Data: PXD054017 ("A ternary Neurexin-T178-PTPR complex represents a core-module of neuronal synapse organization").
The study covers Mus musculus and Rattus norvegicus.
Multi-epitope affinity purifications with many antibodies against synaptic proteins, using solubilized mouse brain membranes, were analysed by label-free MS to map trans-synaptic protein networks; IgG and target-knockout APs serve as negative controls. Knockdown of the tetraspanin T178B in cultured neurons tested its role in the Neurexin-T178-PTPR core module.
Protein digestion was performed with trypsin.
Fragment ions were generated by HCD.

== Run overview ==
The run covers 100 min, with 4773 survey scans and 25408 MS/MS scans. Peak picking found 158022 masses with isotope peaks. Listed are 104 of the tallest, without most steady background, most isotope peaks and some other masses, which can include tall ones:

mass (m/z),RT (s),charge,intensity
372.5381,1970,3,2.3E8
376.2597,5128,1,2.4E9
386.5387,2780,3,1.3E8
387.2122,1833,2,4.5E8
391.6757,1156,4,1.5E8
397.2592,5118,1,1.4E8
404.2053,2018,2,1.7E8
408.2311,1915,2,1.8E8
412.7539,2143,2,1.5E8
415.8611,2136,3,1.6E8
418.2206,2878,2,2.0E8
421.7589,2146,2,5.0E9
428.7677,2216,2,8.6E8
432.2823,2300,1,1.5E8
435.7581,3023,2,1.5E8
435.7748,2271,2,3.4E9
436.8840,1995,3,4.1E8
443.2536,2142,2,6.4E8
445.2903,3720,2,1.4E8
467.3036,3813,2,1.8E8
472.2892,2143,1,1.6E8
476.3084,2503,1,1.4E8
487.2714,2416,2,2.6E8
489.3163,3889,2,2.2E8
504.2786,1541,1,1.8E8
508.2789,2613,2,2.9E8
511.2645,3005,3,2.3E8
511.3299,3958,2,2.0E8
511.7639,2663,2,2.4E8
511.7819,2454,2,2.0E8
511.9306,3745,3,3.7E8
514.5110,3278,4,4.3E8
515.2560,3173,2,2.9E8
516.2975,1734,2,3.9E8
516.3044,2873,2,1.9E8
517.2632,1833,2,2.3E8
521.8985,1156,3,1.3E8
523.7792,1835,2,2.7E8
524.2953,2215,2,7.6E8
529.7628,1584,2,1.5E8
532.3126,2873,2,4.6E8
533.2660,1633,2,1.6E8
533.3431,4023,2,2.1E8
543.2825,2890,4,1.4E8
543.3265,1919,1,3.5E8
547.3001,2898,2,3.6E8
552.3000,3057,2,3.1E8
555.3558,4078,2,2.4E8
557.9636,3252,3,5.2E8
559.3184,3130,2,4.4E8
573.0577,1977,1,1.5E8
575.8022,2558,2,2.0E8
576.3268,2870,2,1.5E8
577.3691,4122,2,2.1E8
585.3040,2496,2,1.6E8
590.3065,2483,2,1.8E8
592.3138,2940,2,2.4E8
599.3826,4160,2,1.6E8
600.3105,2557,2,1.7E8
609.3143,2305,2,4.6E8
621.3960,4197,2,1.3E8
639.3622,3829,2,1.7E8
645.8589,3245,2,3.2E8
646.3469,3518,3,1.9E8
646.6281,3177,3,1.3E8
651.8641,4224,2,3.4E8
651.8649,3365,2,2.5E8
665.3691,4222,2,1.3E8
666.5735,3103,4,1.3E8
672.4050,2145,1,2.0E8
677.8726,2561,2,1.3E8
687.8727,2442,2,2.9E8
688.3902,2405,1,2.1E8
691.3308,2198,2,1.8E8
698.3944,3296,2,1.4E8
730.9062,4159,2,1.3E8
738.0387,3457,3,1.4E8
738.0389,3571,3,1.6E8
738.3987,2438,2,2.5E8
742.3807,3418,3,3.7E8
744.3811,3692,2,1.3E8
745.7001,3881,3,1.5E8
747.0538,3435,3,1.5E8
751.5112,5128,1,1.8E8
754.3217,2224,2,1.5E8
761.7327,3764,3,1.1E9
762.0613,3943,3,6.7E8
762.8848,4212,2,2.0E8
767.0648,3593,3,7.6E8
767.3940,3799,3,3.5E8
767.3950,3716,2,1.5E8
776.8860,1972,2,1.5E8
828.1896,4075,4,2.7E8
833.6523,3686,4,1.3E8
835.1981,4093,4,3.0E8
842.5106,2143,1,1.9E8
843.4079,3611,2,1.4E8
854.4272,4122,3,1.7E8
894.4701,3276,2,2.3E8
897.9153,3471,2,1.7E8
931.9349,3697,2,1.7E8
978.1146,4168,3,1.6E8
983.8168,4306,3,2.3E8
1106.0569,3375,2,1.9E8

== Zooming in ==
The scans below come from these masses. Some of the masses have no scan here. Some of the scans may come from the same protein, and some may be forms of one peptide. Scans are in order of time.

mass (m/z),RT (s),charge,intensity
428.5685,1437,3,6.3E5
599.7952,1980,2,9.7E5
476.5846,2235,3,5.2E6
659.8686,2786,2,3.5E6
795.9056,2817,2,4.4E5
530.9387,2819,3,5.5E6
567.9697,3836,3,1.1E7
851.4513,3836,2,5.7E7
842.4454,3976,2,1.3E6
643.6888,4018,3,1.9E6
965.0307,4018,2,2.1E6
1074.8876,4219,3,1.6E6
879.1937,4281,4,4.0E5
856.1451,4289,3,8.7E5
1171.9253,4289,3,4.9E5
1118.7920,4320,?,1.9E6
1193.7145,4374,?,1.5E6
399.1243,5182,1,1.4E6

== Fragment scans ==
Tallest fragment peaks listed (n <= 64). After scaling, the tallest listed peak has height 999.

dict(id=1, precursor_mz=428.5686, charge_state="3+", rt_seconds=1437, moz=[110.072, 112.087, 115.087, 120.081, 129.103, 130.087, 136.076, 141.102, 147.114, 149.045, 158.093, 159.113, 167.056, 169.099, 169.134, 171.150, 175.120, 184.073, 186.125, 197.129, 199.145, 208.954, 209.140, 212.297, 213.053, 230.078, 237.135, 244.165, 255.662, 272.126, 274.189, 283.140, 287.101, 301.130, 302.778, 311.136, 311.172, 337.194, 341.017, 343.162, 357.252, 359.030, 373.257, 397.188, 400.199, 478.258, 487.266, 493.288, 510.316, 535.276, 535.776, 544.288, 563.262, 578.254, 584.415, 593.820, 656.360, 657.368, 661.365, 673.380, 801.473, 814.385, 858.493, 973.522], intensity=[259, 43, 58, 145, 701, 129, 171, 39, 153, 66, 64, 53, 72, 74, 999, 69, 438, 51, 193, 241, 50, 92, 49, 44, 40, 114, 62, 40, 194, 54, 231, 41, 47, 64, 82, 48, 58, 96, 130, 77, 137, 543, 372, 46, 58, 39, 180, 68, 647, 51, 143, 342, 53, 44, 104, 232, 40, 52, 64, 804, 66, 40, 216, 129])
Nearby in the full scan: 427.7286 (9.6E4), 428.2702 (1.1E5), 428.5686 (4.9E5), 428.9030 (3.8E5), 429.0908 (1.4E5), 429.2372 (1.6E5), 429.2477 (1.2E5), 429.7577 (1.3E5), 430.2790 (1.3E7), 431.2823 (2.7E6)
Proposed peptides:
#1 PVNDGKYHVVR, almost certain
Protein: Neurexin-3 (Nrxn3, Q6P9K9, Mus musculus)
Fragment annotation:
- imm. H, 110.072
- imm. R-NH3, 112.087
- imm. Y, 136.076
- y_1-NH3, 158.093
- a_2, 169.134
- int. VV-CO, 171.150
- y_1, 175.120
- int. GK, 186.125
- b_2, 197.129
- int. VV, 199.145
- int. HV-CO, 209.140
- int. ND, 230.078
- int. HV, 237.135
- y_4 2+, 255.662
- y_2, 274.189
- int. NDG, 287.101
- int. YH, 301.130
- b_3, 311.172
- y_5 2+, 337.194
- y_3, 373.257
- int. YHV, 400.199
- y_8-H2O 2+, 478.258
- y_8 2+, 487.266
- y_4-NH3, 493.288
- y_4, 510.316
- y_9-NH3 2+, 535.776
- y_9 2+, 544.288
- y_10 2+, 593.820
- y_5-NH3, 656.360
- y_5, 673.380
- y_6, 801.473
- y_7, 858.493
- y_8, 973.522

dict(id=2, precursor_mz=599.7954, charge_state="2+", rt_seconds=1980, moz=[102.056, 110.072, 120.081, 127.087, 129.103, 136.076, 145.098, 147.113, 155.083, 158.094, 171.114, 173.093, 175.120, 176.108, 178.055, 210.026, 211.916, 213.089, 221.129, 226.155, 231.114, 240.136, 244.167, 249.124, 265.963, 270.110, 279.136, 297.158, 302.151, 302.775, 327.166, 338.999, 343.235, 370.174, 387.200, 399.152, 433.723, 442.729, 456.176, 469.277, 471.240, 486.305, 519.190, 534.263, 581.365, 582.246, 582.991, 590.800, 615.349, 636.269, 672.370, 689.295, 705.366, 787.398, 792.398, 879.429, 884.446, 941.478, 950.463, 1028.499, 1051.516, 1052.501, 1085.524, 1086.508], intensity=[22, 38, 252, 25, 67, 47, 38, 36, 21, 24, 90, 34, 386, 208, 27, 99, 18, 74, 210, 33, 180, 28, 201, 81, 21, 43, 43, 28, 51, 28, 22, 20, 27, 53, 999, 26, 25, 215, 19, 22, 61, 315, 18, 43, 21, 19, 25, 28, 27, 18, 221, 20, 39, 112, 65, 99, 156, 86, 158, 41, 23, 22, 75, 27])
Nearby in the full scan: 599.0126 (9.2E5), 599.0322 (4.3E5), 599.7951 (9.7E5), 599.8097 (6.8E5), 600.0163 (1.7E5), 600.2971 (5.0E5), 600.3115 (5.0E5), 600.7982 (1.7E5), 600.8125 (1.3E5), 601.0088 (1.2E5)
Proposed peptides:
#1 FTASSSSGMVPK, almost certain
Protein: Neurexin-3 (Nrxn3, Q6P9K9, Mus musculus)
Fragment annotation:
- imm. F, 120.081
- y_1-H2O, 129.103
- y_1, 147.113
- a_2, 221.129
- y_2-H2O, 226.155
- b_2-H2O, 231.114
- y_2, 244.167
- b_2, 249.124
- b_3-H2O, 302.151
- y_3, 343.235
- y_7, 705.366
- y_8, 792.398
- y_9, 879.429
- y_10, 950.463
- y_11, 1051.516
Probably mixed in: LGSGPDGEPTIR (2+, m/z 599.81): b_2 171.114, y_1 175.120, y_4 486.305, y_5 615.349, y_6 672.370, y_7 787.398, y_8 884.446, y_9 941.478, y_10 1028.499, y_11 1085.524

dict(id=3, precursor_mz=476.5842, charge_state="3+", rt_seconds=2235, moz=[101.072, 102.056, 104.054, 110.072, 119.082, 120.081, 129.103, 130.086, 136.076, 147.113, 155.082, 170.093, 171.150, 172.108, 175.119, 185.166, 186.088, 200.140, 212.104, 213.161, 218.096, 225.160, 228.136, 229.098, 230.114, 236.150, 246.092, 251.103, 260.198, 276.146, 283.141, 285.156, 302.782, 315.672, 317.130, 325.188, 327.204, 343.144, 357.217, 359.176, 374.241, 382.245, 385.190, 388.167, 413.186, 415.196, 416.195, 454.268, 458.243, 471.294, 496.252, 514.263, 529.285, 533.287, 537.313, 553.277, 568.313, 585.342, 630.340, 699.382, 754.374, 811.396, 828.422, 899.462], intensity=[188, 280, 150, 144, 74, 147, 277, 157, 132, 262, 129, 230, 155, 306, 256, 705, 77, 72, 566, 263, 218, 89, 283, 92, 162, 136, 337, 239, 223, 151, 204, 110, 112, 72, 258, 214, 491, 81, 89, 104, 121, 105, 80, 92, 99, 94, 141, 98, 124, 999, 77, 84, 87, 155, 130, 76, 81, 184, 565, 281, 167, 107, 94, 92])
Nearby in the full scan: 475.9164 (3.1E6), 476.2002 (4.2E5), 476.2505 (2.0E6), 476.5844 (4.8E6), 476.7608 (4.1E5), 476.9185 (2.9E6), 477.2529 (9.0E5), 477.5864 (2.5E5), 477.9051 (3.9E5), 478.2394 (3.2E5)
Proposed peptides:
#1 VLNMAAENNPNIK, almost certain
Protein: Neurexin-3 (Nrxn3, Q6P9K9, Mus musculus)
Fragment annotation:
- imm. E, 102.056
- imm. M, 104.054
- y_1-H2O, 129.103
- y_1-NH3, 130.086
- y_1, 147.113
- a_2, 185.166
- b_2, 213.161
- y_4 2+, 236.150
- y_2, 260.198
- int. NMA, 317.130
- int. PNI, 325.188
- b_3, 327.204
- y_3-NH3, 357.217
- int. LNM, 359.176
- y_3, 374.241
- int. NMAA, 388.167
- y_4-NH3, 454.268
- b_4, 458.243
- y_4, 471.294
- b_5, 529.285
- y_5-NH3, 568.313
- y_5, 585.342
- y_6, 699.382
- y_7-NH3, 811.396
- y_7, 828.422
- y_8, 899.462
Probably mixed in: TQQGVPGQPMNLR (3+, m/z 475.92): y_1 175.119, b_2 230.114, b_4 415.196, b_5 514.263, y_4 533.287, y_5 630.340

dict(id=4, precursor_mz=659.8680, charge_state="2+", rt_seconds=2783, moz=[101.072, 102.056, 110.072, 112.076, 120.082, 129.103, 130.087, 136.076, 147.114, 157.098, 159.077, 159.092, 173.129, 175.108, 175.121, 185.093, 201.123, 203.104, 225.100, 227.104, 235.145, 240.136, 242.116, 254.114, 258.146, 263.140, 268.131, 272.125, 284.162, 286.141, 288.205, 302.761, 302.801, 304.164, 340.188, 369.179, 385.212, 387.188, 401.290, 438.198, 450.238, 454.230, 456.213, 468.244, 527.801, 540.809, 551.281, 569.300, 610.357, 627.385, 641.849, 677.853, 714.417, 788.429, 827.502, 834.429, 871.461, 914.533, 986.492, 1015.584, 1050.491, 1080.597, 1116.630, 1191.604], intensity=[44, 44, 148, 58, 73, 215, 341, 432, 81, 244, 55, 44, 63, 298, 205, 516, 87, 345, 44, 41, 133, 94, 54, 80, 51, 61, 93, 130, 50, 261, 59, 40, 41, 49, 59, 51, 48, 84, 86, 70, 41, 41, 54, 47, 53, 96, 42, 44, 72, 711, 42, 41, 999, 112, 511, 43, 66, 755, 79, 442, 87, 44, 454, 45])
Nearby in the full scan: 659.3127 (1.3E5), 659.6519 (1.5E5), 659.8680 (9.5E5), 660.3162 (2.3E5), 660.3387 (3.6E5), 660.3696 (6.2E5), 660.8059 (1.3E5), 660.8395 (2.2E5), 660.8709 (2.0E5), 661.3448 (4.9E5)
Proposed peptides:
#1 TTTTSLSPELIR, almost certain
Protein: Neurexin-3 (Nrxn3, Q6P9K9, Mus musculus)
Fragment annotation:
- imm. E, 102.056
- int. SL-CO, 173.129
- a_2, 175.108
- y_1, 175.121
- b_2-H2O, 185.093
- int. SL, 201.123
- b_2, 203.104
- int. PE, 227.104
- b_3-H2O, 286.141
- y_2, 288.205
- int. PEL, 340.188
- int. SLSP, 385.212
- b_4-H2O, 387.188
- y_3, 401.290
- y_5-NH3, 610.357
- y_5, 627.385
- y_6, 714.417
- y_7, 827.502
- y_8, 914.533
- y_9, 1015.584
- y_10, 1116.630

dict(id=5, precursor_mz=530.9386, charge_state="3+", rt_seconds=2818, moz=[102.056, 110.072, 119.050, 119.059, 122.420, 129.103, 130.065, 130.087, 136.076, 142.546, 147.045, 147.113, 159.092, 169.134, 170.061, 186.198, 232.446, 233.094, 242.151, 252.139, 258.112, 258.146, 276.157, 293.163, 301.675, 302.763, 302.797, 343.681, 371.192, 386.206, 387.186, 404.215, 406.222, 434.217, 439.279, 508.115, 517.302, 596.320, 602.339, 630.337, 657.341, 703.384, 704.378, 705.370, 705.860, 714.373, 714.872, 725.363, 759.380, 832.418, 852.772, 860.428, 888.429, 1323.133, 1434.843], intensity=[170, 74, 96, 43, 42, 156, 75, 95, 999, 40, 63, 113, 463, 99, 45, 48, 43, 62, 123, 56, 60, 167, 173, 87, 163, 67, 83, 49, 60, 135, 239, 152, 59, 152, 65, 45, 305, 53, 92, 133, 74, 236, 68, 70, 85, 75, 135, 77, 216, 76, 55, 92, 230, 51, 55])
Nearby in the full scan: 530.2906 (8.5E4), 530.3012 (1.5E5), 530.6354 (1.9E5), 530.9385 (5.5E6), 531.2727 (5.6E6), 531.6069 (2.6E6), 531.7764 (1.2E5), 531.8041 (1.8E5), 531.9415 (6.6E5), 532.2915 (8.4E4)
Proposed peptides:
#1 YNRPVEEWLQEK, almost certain
Protein: Neurexin-3 (Nrxn3, Q6P9K9, Mus musculus)
Fragment annotation:
- imm. E, 102.056
- y_1-H2O, 129.103
- y_1-NH3, 130.087
- imm. Y, 136.076
- y_1, 147.113
- imm. W, 159.092
- int. LQ, 242.151
- int. QE, 258.112
- y_2-H2O, 258.146
- y_2, 276.157
- y_5-NH3 2+, 343.681
- b_6-H2O 2+, 371.192
- y_3-H2O, 386.206
- y_3-NH3, 387.186
- y_3, 404.215
- a_3, 406.222
- b_3, 434.217
- y_4, 517.302
- b_5, 630.337
- y_10 2+, 657.341
- y_5, 703.384
- y_11-H2O 2+, 705.370
- y_11-NH3 2+, 705.860
- y_11 2+, 714.373
- b_6, 759.380
- y_6, 832.418
- a_7, 860.428
- b_7, 888.429

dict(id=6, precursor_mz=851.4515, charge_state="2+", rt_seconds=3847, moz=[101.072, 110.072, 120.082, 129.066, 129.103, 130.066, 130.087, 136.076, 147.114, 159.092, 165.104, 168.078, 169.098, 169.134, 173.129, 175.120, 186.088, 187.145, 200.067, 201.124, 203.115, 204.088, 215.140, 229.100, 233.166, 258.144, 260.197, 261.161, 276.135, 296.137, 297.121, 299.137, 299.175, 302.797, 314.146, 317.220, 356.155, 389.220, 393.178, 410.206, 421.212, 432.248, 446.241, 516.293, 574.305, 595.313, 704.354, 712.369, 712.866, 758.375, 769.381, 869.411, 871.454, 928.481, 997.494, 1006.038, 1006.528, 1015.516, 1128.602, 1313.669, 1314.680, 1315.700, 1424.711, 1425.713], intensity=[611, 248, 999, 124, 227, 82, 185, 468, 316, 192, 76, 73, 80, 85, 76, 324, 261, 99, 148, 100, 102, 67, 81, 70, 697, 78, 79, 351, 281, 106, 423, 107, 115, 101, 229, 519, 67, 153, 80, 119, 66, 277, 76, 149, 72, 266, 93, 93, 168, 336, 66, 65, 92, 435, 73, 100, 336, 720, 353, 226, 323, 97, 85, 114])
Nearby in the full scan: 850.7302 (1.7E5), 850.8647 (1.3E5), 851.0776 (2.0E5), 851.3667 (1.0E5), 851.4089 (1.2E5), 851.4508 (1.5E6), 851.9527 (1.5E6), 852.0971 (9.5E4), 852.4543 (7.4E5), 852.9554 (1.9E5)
Proposed peptides:
#1 LFQGQLSGLYYDGLK, almost certain
Protein: Neurexin-3 (Nrxn3, Q6P9K9, Mus musculus)
Fragment annotation:
- imm. Q, 101.072
- imm. F, 120.082
- y_1-H2O, 129.103
- y_1-NH3, 130.087
- imm. Y, 136.076
- y_1, 147.114
- int. LS-CO, 173.129
- int. QG, 186.088
- int. LS, 201.124
- a_2, 233.166
- y_2, 260.197
- b_2, 261.161
- int. FQ, 276.135
- int. GQL, 299.175
- int. QGQ, 314.146
- y_3, 317.220
- b_3, 389.220
- int. SGLY, 421.212
- y_4, 432.248
- b_4, 446.241
- b_5, 574.305
- y_5, 595.313
- y_13-H2O 2+, 712.369
- y_13-NH3 2+, 712.866
- y_6, 758.375
- y_7, 871.454
- y_8, 928.481
- y_9-H2O, 997.494
- y_9, 1015.516
- y_10, 1128.602
- y_12, 1313.669
- y_12 M+1, 1314.680

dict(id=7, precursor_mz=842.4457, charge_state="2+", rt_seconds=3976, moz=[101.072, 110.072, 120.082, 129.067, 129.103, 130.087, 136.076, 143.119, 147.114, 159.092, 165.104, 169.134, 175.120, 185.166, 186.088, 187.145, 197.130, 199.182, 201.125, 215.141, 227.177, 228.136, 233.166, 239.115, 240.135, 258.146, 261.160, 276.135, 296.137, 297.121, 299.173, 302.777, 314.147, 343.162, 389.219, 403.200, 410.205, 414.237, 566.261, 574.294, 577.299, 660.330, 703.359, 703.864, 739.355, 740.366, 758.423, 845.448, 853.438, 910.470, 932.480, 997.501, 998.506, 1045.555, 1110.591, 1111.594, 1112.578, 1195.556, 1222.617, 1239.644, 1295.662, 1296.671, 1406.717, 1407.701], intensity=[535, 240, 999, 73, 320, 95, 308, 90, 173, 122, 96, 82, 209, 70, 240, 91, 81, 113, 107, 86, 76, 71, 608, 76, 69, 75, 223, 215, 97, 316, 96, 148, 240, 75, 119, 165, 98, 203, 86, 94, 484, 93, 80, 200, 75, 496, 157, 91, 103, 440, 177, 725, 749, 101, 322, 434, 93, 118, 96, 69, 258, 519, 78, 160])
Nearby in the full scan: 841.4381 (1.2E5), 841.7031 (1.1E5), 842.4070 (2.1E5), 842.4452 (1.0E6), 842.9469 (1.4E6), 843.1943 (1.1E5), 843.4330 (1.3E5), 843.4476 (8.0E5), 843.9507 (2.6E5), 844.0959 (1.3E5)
Relative to scan 6, this peptide measures about 18.01 Da lighter. Recurring here: that scan's b_2, b_3, b_5 and y_1. Shifted by that mass: scan 6's y_4 to 414.237, y_5 to 577.299, y_6 to 740.366, y_7 to 853.438, y_8 to 910.470.
Proposed peptides:
#1 LFQGQLSGLYYD(-h2o)GLK, highly likely
Protein: Neurexin-3 (Nrxn3, Q6P9K9, Mus musculus)
Fragment annotation:
- imm. Q, 101.072
- imm. F, 120.082
- y_1-H2O, 129.103
- y_1-NH3, 130.087
- imm. Y, 136.076
- y_1, 147.114
- int. QG, 186.088
- int. LS, 201.125
- a_2, 233.166
- int. LSG-H2O, 240.135
- int. LSG, 258.146
- b_2, 261.160
- int. FQ, 276.135
- int. GQL, 299.173
- int. QGQ, 314.147
- b_3, 389.219
- y_4, 414.237
- b_5, 574.294
- y_5, 577.299
- y_13-H2O 2+, 703.359
- y_13-NH3 2+, 703.864
- y_6, 740.366
- y_7, 853.438
- y_8, 910.470
- y_9, 997.501
- y_9 M+1, 998.506
- y_10, 1110.591
- y_10 M+1, 1111.594
- y_12, 1295.662
- y_13-NH3, 1406.717

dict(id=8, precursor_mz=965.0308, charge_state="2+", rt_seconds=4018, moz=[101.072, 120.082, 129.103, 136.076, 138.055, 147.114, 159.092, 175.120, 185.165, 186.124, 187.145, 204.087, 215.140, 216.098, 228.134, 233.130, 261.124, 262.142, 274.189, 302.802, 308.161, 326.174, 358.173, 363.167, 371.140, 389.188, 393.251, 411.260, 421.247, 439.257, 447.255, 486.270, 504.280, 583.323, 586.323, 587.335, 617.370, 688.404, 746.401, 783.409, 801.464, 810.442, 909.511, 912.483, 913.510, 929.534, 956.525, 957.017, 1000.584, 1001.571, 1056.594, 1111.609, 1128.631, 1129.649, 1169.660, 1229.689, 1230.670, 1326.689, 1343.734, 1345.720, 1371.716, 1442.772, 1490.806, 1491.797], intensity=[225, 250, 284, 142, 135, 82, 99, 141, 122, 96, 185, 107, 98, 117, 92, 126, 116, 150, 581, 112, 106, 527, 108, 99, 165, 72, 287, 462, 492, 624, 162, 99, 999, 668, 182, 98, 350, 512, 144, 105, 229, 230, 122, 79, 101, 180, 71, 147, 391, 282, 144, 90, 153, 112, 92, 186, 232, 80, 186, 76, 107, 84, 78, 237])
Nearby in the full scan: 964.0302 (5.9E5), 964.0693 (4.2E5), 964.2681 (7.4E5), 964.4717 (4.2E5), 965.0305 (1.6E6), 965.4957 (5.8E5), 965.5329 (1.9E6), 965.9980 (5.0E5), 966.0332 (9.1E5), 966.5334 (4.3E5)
Proposed peptides:
#1 (pyro)-QLTIFNTQAQIAIGGKDK, almost certain
Protein: Neurexin-3 (Nrxn3, Q6P9K9, Mus musculus)
Fragment annotation:
- imm. Q, 101.072
- imm. F, 120.082
- y_1-H2O, 129.103
- y_1, 147.114
- int. GK, 186.124
- int. LT-CO, 187.145
- int. LT, 215.140
- int. NT, 216.098
- int. IGG, 228.134
- y_2, 262.142
- b_3-H2O, 308.161
- b_3, 326.174
- int. GGKD, 358.173
- int. FNT, 363.167
- a_4, 411.260
- b_4-H2O, 421.247
- b_4, 439.257
- y_4, 447.255
- y_5-H2O, 486.270
- y_5, 504.280
- b_5, 586.323
- y_6, 617.370
- y_7, 688.404
- b_7-H2O, 783.409
- y_17 2+, 909.511
- y_9, 929.534
- precursor-NH3 2+, 956.525
- y_10, 1000.584
- y_11-NH3, 1111.609
- y_11, 1128.631
- y_12, 1229.689
- y_13-NH3, 1326.689
- y_13, 1343.734
- y_14, 1490.806

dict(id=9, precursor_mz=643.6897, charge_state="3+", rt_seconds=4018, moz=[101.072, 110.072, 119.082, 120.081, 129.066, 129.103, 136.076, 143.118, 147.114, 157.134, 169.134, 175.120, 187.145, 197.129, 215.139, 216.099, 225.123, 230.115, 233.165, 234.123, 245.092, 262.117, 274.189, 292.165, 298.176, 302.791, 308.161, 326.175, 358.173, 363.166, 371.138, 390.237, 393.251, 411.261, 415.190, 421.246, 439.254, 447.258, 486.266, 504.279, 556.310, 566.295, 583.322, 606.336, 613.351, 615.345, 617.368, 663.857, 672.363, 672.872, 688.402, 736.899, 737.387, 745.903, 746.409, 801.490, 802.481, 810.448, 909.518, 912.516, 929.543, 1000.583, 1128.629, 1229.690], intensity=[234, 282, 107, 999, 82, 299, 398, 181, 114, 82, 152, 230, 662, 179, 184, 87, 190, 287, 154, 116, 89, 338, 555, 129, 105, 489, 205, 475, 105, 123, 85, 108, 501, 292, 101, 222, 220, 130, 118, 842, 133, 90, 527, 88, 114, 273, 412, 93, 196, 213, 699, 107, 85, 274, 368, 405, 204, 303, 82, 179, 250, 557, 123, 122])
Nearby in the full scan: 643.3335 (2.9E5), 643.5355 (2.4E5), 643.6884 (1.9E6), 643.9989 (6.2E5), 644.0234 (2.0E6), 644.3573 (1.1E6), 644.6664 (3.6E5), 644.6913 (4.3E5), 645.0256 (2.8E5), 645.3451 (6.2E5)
Same neutral mass as scan 8, at another charge and at about the same time. The peaks in common include scan 8's y_5, y_6, y_7, y_9, y_10, y_11, y_12 and y_17 2+.
Proposed peptides:
#1 (pyro)-QLTIFNTQAQIAIGGKDK, almost certain
Protein: Neurexin-3 (Nrxn3, Q6P9K9, Mus musculus)
Fragment annotation:
- imm. Q, 101.072
- imm. F, 120.081
- y_1-H2O, 129.103
- y_1, 147.114
- int. LT-CO, 187.145
- a_2, 197.129
- int. LT, 215.139
- int. NT, 216.099
- b_2, 225.123
- int. TQ, 230.115
- int. FN-CO, 234.123
- int. FN, 262.117
- a_3, 298.176
- b_3-H2O, 308.161
- b_3, 326.175
- int. GGKD, 358.173
- int. FNT, 363.166
- y_3, 390.237
- a_4, 411.261
- b_4-H2O, 421.246
- b_4, 439.254
- y_4, 447.258
- y_5-H2O, 486.266
- y_5, 504.279
- y_11-NH3 2+, 556.310
- y_12-H2O 2+, 606.336
- y_12 2+, 615.345
- y_6, 617.368
- y_13-NH3 2+, 663.857
- y_13 2+, 672.363
- y_7, 688.402
- y_14-H2O 2+, 736.899
- y_14-NH3 2+, 737.387
- y_14 2+, 745.903
- y_14 2+ M+1, 746.409
- y_8, 801.490
- y_17 2+, 909.518
- y_9-NH3, 912.516
- y_9, 929.543
- y_10, 1000.583
- y_11, 1128.629
- y_12, 1229.690

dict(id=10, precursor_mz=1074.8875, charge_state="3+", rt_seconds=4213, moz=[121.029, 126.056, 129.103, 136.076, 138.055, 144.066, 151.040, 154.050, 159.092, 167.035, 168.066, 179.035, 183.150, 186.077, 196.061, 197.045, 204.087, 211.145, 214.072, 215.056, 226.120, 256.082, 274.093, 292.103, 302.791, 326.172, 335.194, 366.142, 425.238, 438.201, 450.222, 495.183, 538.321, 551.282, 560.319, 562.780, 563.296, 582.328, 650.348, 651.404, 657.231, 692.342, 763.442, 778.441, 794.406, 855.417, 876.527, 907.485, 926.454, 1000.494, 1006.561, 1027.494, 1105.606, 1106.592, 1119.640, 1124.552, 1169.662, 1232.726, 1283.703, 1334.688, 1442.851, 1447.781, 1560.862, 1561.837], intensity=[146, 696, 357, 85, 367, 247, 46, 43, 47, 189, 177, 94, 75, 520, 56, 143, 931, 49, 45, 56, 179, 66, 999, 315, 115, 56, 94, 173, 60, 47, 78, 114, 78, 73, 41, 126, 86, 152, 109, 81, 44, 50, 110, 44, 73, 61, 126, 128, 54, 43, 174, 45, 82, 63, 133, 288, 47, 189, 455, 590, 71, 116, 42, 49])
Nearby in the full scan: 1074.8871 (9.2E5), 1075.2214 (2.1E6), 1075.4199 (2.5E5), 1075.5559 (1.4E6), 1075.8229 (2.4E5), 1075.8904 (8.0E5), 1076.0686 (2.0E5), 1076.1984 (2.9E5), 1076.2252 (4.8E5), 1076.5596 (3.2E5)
Proposed peptides:
#1 DLKPQPDIVLLPLPTAYELDSTK with O-linked sugar of composition HexNAc1Hex1NeuAc1 (+656.228 Da); the site is not settled, highly likely
Protein: Neurexin-3 (Nrxn3, Q6P9K9, Mus musculus)
Fragment annotation:
- y_1-H2O, 129.103
- imm. Y, 136.076
- ox HexNAc fragment, 138.055
- ox HexNAc fragment, 144.066
- y_3-H2O 2+, 159.092
- ox HexNAc-2H2O, 168.066
- int. LP-CO, 183.150
- ox HexNAc-H2O, 186.077
- ox HexNAc, 204.087
- int. LP, 211.145
- int. PQ, 226.120
- ox NeuAc-H2O, 274.093
- ox NeuAc, 292.103
- int. PDI, 326.172
- y_3, 335.194
- ox HexHexNAc, 366.142
- int. PDIV, 425.238
- int. PQPD, 438.201
- y_4, 450.222
- int. PQPDI, 551.282
- b_10 2+, 560.319
- y_10 2+, 562.780
- y_5, 563.296
- b_5, 582.328
- ox HexHexNAcNeuAc, 657.231
- y_6, 692.342
- b_7, 794.406
- y_7, 855.417
- b_8, 907.485
- y_8, 926.454
- b_9, 1006.561
- y_9, 1027.494
- y_20 2+, 1105.606
- b_10, 1119.640
- y_10, 1124.552
- y_21 2+, 1169.662
- b_11, 1232.726
- Y0 2+, 1283.703
- y_12, 1334.688
- b_13, 1442.851
- y_13, 1447.781
- y_14, 1560.862

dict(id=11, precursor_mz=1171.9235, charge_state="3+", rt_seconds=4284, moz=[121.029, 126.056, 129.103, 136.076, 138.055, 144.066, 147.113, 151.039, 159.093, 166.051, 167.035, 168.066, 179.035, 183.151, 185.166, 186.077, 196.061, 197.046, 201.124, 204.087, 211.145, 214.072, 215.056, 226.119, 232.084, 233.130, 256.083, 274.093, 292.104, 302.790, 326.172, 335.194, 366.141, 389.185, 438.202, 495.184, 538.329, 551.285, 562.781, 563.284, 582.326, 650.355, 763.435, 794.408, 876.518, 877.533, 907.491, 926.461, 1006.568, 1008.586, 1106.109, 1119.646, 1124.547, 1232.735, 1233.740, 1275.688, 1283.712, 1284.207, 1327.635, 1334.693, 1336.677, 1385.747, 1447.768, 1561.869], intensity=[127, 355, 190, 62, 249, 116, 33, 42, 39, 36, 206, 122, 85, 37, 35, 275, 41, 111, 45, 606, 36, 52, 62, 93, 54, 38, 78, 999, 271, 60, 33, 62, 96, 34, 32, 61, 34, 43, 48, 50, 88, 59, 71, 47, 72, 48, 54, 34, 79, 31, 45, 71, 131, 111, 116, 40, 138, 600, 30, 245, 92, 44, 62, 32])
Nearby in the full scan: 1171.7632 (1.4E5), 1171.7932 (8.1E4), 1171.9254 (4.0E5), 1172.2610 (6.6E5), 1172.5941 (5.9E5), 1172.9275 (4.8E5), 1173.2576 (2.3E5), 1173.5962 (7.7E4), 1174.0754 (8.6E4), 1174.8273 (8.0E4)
Proposed peptides:
#1 DLKPQPDIVLLPLPTAYELDSTK with O-linked sugar of composition HexNAc1Hex1NeuAc2 (+947.323 Da); the site is not settled, highly likely
Protein: Neurexin-3 (Nrxn3, Q6P9K9, Mus musculus)
Fragment annotation:
- y_1-H2O, 129.103
- imm. Y, 136.076
- ox HexNAc fragment, 138.055
- ox HexNAc fragment, 144.066
- y_1, 147.113
- y_3-H2O 2+, 159.093
- ox HexNAc-2H2O, 168.066
- int. LP-CO, 183.151
- ox HexNAc-H2O, 186.077
- a_2, 201.124
- ox HexNAc, 204.087
- int. LP, 211.145
- int. PQ, 226.119
- ox NeuAc-H2O, 274.093
- ox NeuAc, 292.104
- int. PDI, 326.172
- y_3, 335.194
- ox HexHexNAc, 366.141
- int. PQPD, 438.202
- int. PDIVL, 538.329
- int. PQPDI, 551.285
- y_10 2+, 562.781
- y_10 2+ M+1, 563.284
- b_5, 582.326
- int. PQPDIV, 650.355
- b_7, 794.408
- b_8, 907.491
- y_8, 926.461
- b_9, 1006.568
- b_10, 1119.646
- y_10, 1124.547
- b_11, 1232.735
- b_11 M+1, 1233.740
- Y0 2+, 1283.712
- y_12, 1334.693
- y_13, 1447.768

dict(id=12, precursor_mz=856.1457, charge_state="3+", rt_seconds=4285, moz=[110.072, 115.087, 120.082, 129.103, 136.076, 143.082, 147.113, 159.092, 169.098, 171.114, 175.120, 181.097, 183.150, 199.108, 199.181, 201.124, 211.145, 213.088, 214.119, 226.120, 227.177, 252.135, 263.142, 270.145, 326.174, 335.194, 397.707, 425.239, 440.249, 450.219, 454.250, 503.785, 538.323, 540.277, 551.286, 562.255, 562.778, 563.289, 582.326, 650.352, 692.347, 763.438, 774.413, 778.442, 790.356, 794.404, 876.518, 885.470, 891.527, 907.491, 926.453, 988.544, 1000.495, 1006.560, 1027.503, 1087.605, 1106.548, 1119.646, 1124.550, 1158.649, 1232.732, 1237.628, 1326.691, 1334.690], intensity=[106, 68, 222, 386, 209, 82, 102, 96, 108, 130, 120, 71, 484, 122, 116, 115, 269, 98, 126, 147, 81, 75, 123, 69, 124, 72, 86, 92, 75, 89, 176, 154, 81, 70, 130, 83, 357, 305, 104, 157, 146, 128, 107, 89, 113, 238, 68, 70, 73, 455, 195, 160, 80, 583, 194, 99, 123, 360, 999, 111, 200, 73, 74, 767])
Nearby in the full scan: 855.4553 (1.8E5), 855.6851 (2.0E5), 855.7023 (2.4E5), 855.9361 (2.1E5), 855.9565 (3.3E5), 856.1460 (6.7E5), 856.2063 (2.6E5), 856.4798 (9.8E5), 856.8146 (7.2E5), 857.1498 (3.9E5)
Proposed peptides:
#1 DLKPQPDIVLLPLPTAYELDSTK, almost certain
Protein: Neurexin-3 (Nrxn3, Q6P9K9, Mus musculus)
Fragment annotation:
- y_1-H2O, 129.103
- imm. Y, 136.076
- y_1, 147.113
- y_3-H2O 2+, 159.092
- int. PT-CO, 171.114
- int. PT-H2O, 181.097
- int. LP-CO, 183.150
- int. PT, 199.108
- int. LL-CO, 199.181
- a_2, 201.124
- int. LP, 211.145
- int. PD, 213.088
- int. PQ, 226.120
- int. LL, 227.177
- int. PTA-H2O, 252.135
- int. PTA, 270.145
- int. PDI, 326.174
- y_3, 335.194
- b_7 2+, 397.707
- int. PDIV, 425.239
- y_4, 450.219
- b_8 2+, 454.250
- b_9 2+, 503.785
- int. PDIVL, 538.323
- int. PQPDI, 551.286
- int. PTAYE, 562.255
- y_10 2+, 562.778
- b_5, 582.326
- int. PQPDIV, 650.352
- y_6, 692.347
- b_7, 794.404
- b_8, 907.491
- y_8, 926.453
- b_9-H2O, 988.544
- b_9, 1006.560
- y_9, 1027.503
- y_10-H2O, 1106.548
- b_10, 1119.646
- y_10, 1124.550
- b_11, 1232.732
- y_11, 1237.628
- y_12, 1334.690

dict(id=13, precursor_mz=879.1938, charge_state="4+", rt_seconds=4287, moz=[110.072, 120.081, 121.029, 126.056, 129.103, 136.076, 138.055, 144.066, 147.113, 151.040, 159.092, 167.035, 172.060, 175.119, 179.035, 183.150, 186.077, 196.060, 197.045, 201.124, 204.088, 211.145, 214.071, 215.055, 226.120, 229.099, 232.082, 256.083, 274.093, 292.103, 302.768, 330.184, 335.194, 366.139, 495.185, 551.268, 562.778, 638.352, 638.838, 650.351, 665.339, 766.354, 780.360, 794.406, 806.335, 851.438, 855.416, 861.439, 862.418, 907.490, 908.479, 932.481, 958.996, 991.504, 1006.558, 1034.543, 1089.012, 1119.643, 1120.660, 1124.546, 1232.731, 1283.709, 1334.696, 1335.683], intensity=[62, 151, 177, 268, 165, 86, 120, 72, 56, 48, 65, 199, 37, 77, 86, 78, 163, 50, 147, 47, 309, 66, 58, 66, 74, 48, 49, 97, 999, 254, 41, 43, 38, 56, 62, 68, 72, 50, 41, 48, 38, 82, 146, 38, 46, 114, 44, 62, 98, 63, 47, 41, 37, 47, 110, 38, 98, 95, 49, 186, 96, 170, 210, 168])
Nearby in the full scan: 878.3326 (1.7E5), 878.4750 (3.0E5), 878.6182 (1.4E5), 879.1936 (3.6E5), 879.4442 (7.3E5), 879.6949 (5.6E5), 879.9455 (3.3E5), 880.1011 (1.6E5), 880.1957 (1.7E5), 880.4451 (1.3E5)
Proposed peptides:
#1 DLKPQPDIVLLPLPTAYELDSTK with O-linked sugar of composition HexNAc1Hex1NeuAc2 (+947.323 Da); the site is not settled, highly likely
Protein: Neurexin-3 (Nrxn3, Q6P9K9, Mus musculus)
Fragment annotation:
- y_1-H2O, 129.103
- imm. Y, 136.076
- ox HexNAc fragment, 138.055
- ox HexNAc fragment, 144.066
- y_1, 147.113
- int. LP-CO, 183.150
- ox HexNAc-H2O, 186.077
- a_2, 201.124
- ox HexNAc, 204.088
- int. LP, 211.145
- int. PQ, 226.120
- ox NeuAc-H2O, 274.093
- ox NeuAc, 292.103
- y_3, 335.194
- ox HexHexNAc, 366.139
- y_10 2+, 562.778
- int. PQPDIV, 650.351
- b_7, 794.406
- y_7, 855.416
- b_8, 907.490
- b_9, 1006.558
- b_10, 1119.643
- y_10, 1124.546
- b_11, 1232.731
- Y0 2+, 1283.709
- y_12, 1334.696

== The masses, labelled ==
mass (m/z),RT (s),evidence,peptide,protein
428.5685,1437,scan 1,PVNDGKYHVVR,Nrxn3
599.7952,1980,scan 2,FTASSSSGMVPK,Nrxn3
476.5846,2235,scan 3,VLNMAAENNPNIK,Nrxn3
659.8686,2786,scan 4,TTTTSLSPELIR,Nrxn3
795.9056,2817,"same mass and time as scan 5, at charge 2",YNRPVEEWLQEK,Nrxn3
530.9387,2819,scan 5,YNRPVEEWLQEK,Nrxn3
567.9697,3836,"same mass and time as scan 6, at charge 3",LFQGQLSGLYYDGLK,Nrxn3
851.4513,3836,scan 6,LFQGQLSGLYYDGLK,Nrxn3
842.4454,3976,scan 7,LFQGQLSGLYYD(-h2o)GLK,Nrxn3
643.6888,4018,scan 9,(pyro)-QLTIFNTQAQIAIGGKDK,Nrxn3
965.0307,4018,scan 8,(pyro)-QLTIFNTQAQIAIGGKDK,Nrxn3
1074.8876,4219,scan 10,"DLKPQPDIVLLPLPTAYELDSTK plus O-linked sugar of composition HexNAc1Hex1NeuAc1 (+656.228 Da), site not determined",Nrxn3
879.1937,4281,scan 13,DLKPQPDIVLLPLPTAYELDSTK with O-linked sugar of composition HexNAc1Hex1NeuAc2 (+947.323 Da) (unlocalised),Nrxn3
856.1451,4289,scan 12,DLKPQPDIVLLPLPTAYELDSTK,Nrxn3
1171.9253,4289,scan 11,"DLKPQPDIVLLPLPTAYELDSTK plus O-linked sugar of composition HexNAc1Hex1NeuAc2 (+947.323 Da), site not determined",Nrxn3
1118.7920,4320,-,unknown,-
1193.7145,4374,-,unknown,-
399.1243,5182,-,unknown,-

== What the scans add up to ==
- Scans 1, 2, 3, 4, 5, 6, 7, 8, 9, 10, 11, 12 and 13: 8 peptides of Neurexin-3 (Nrxn3, Q6P9K9, Mus musculus). These scans cover residues 1172-1182, 1224-1235, 1238-1255, 1258-1285, 1400-1423 and 1433-1455 of its 1571 residues.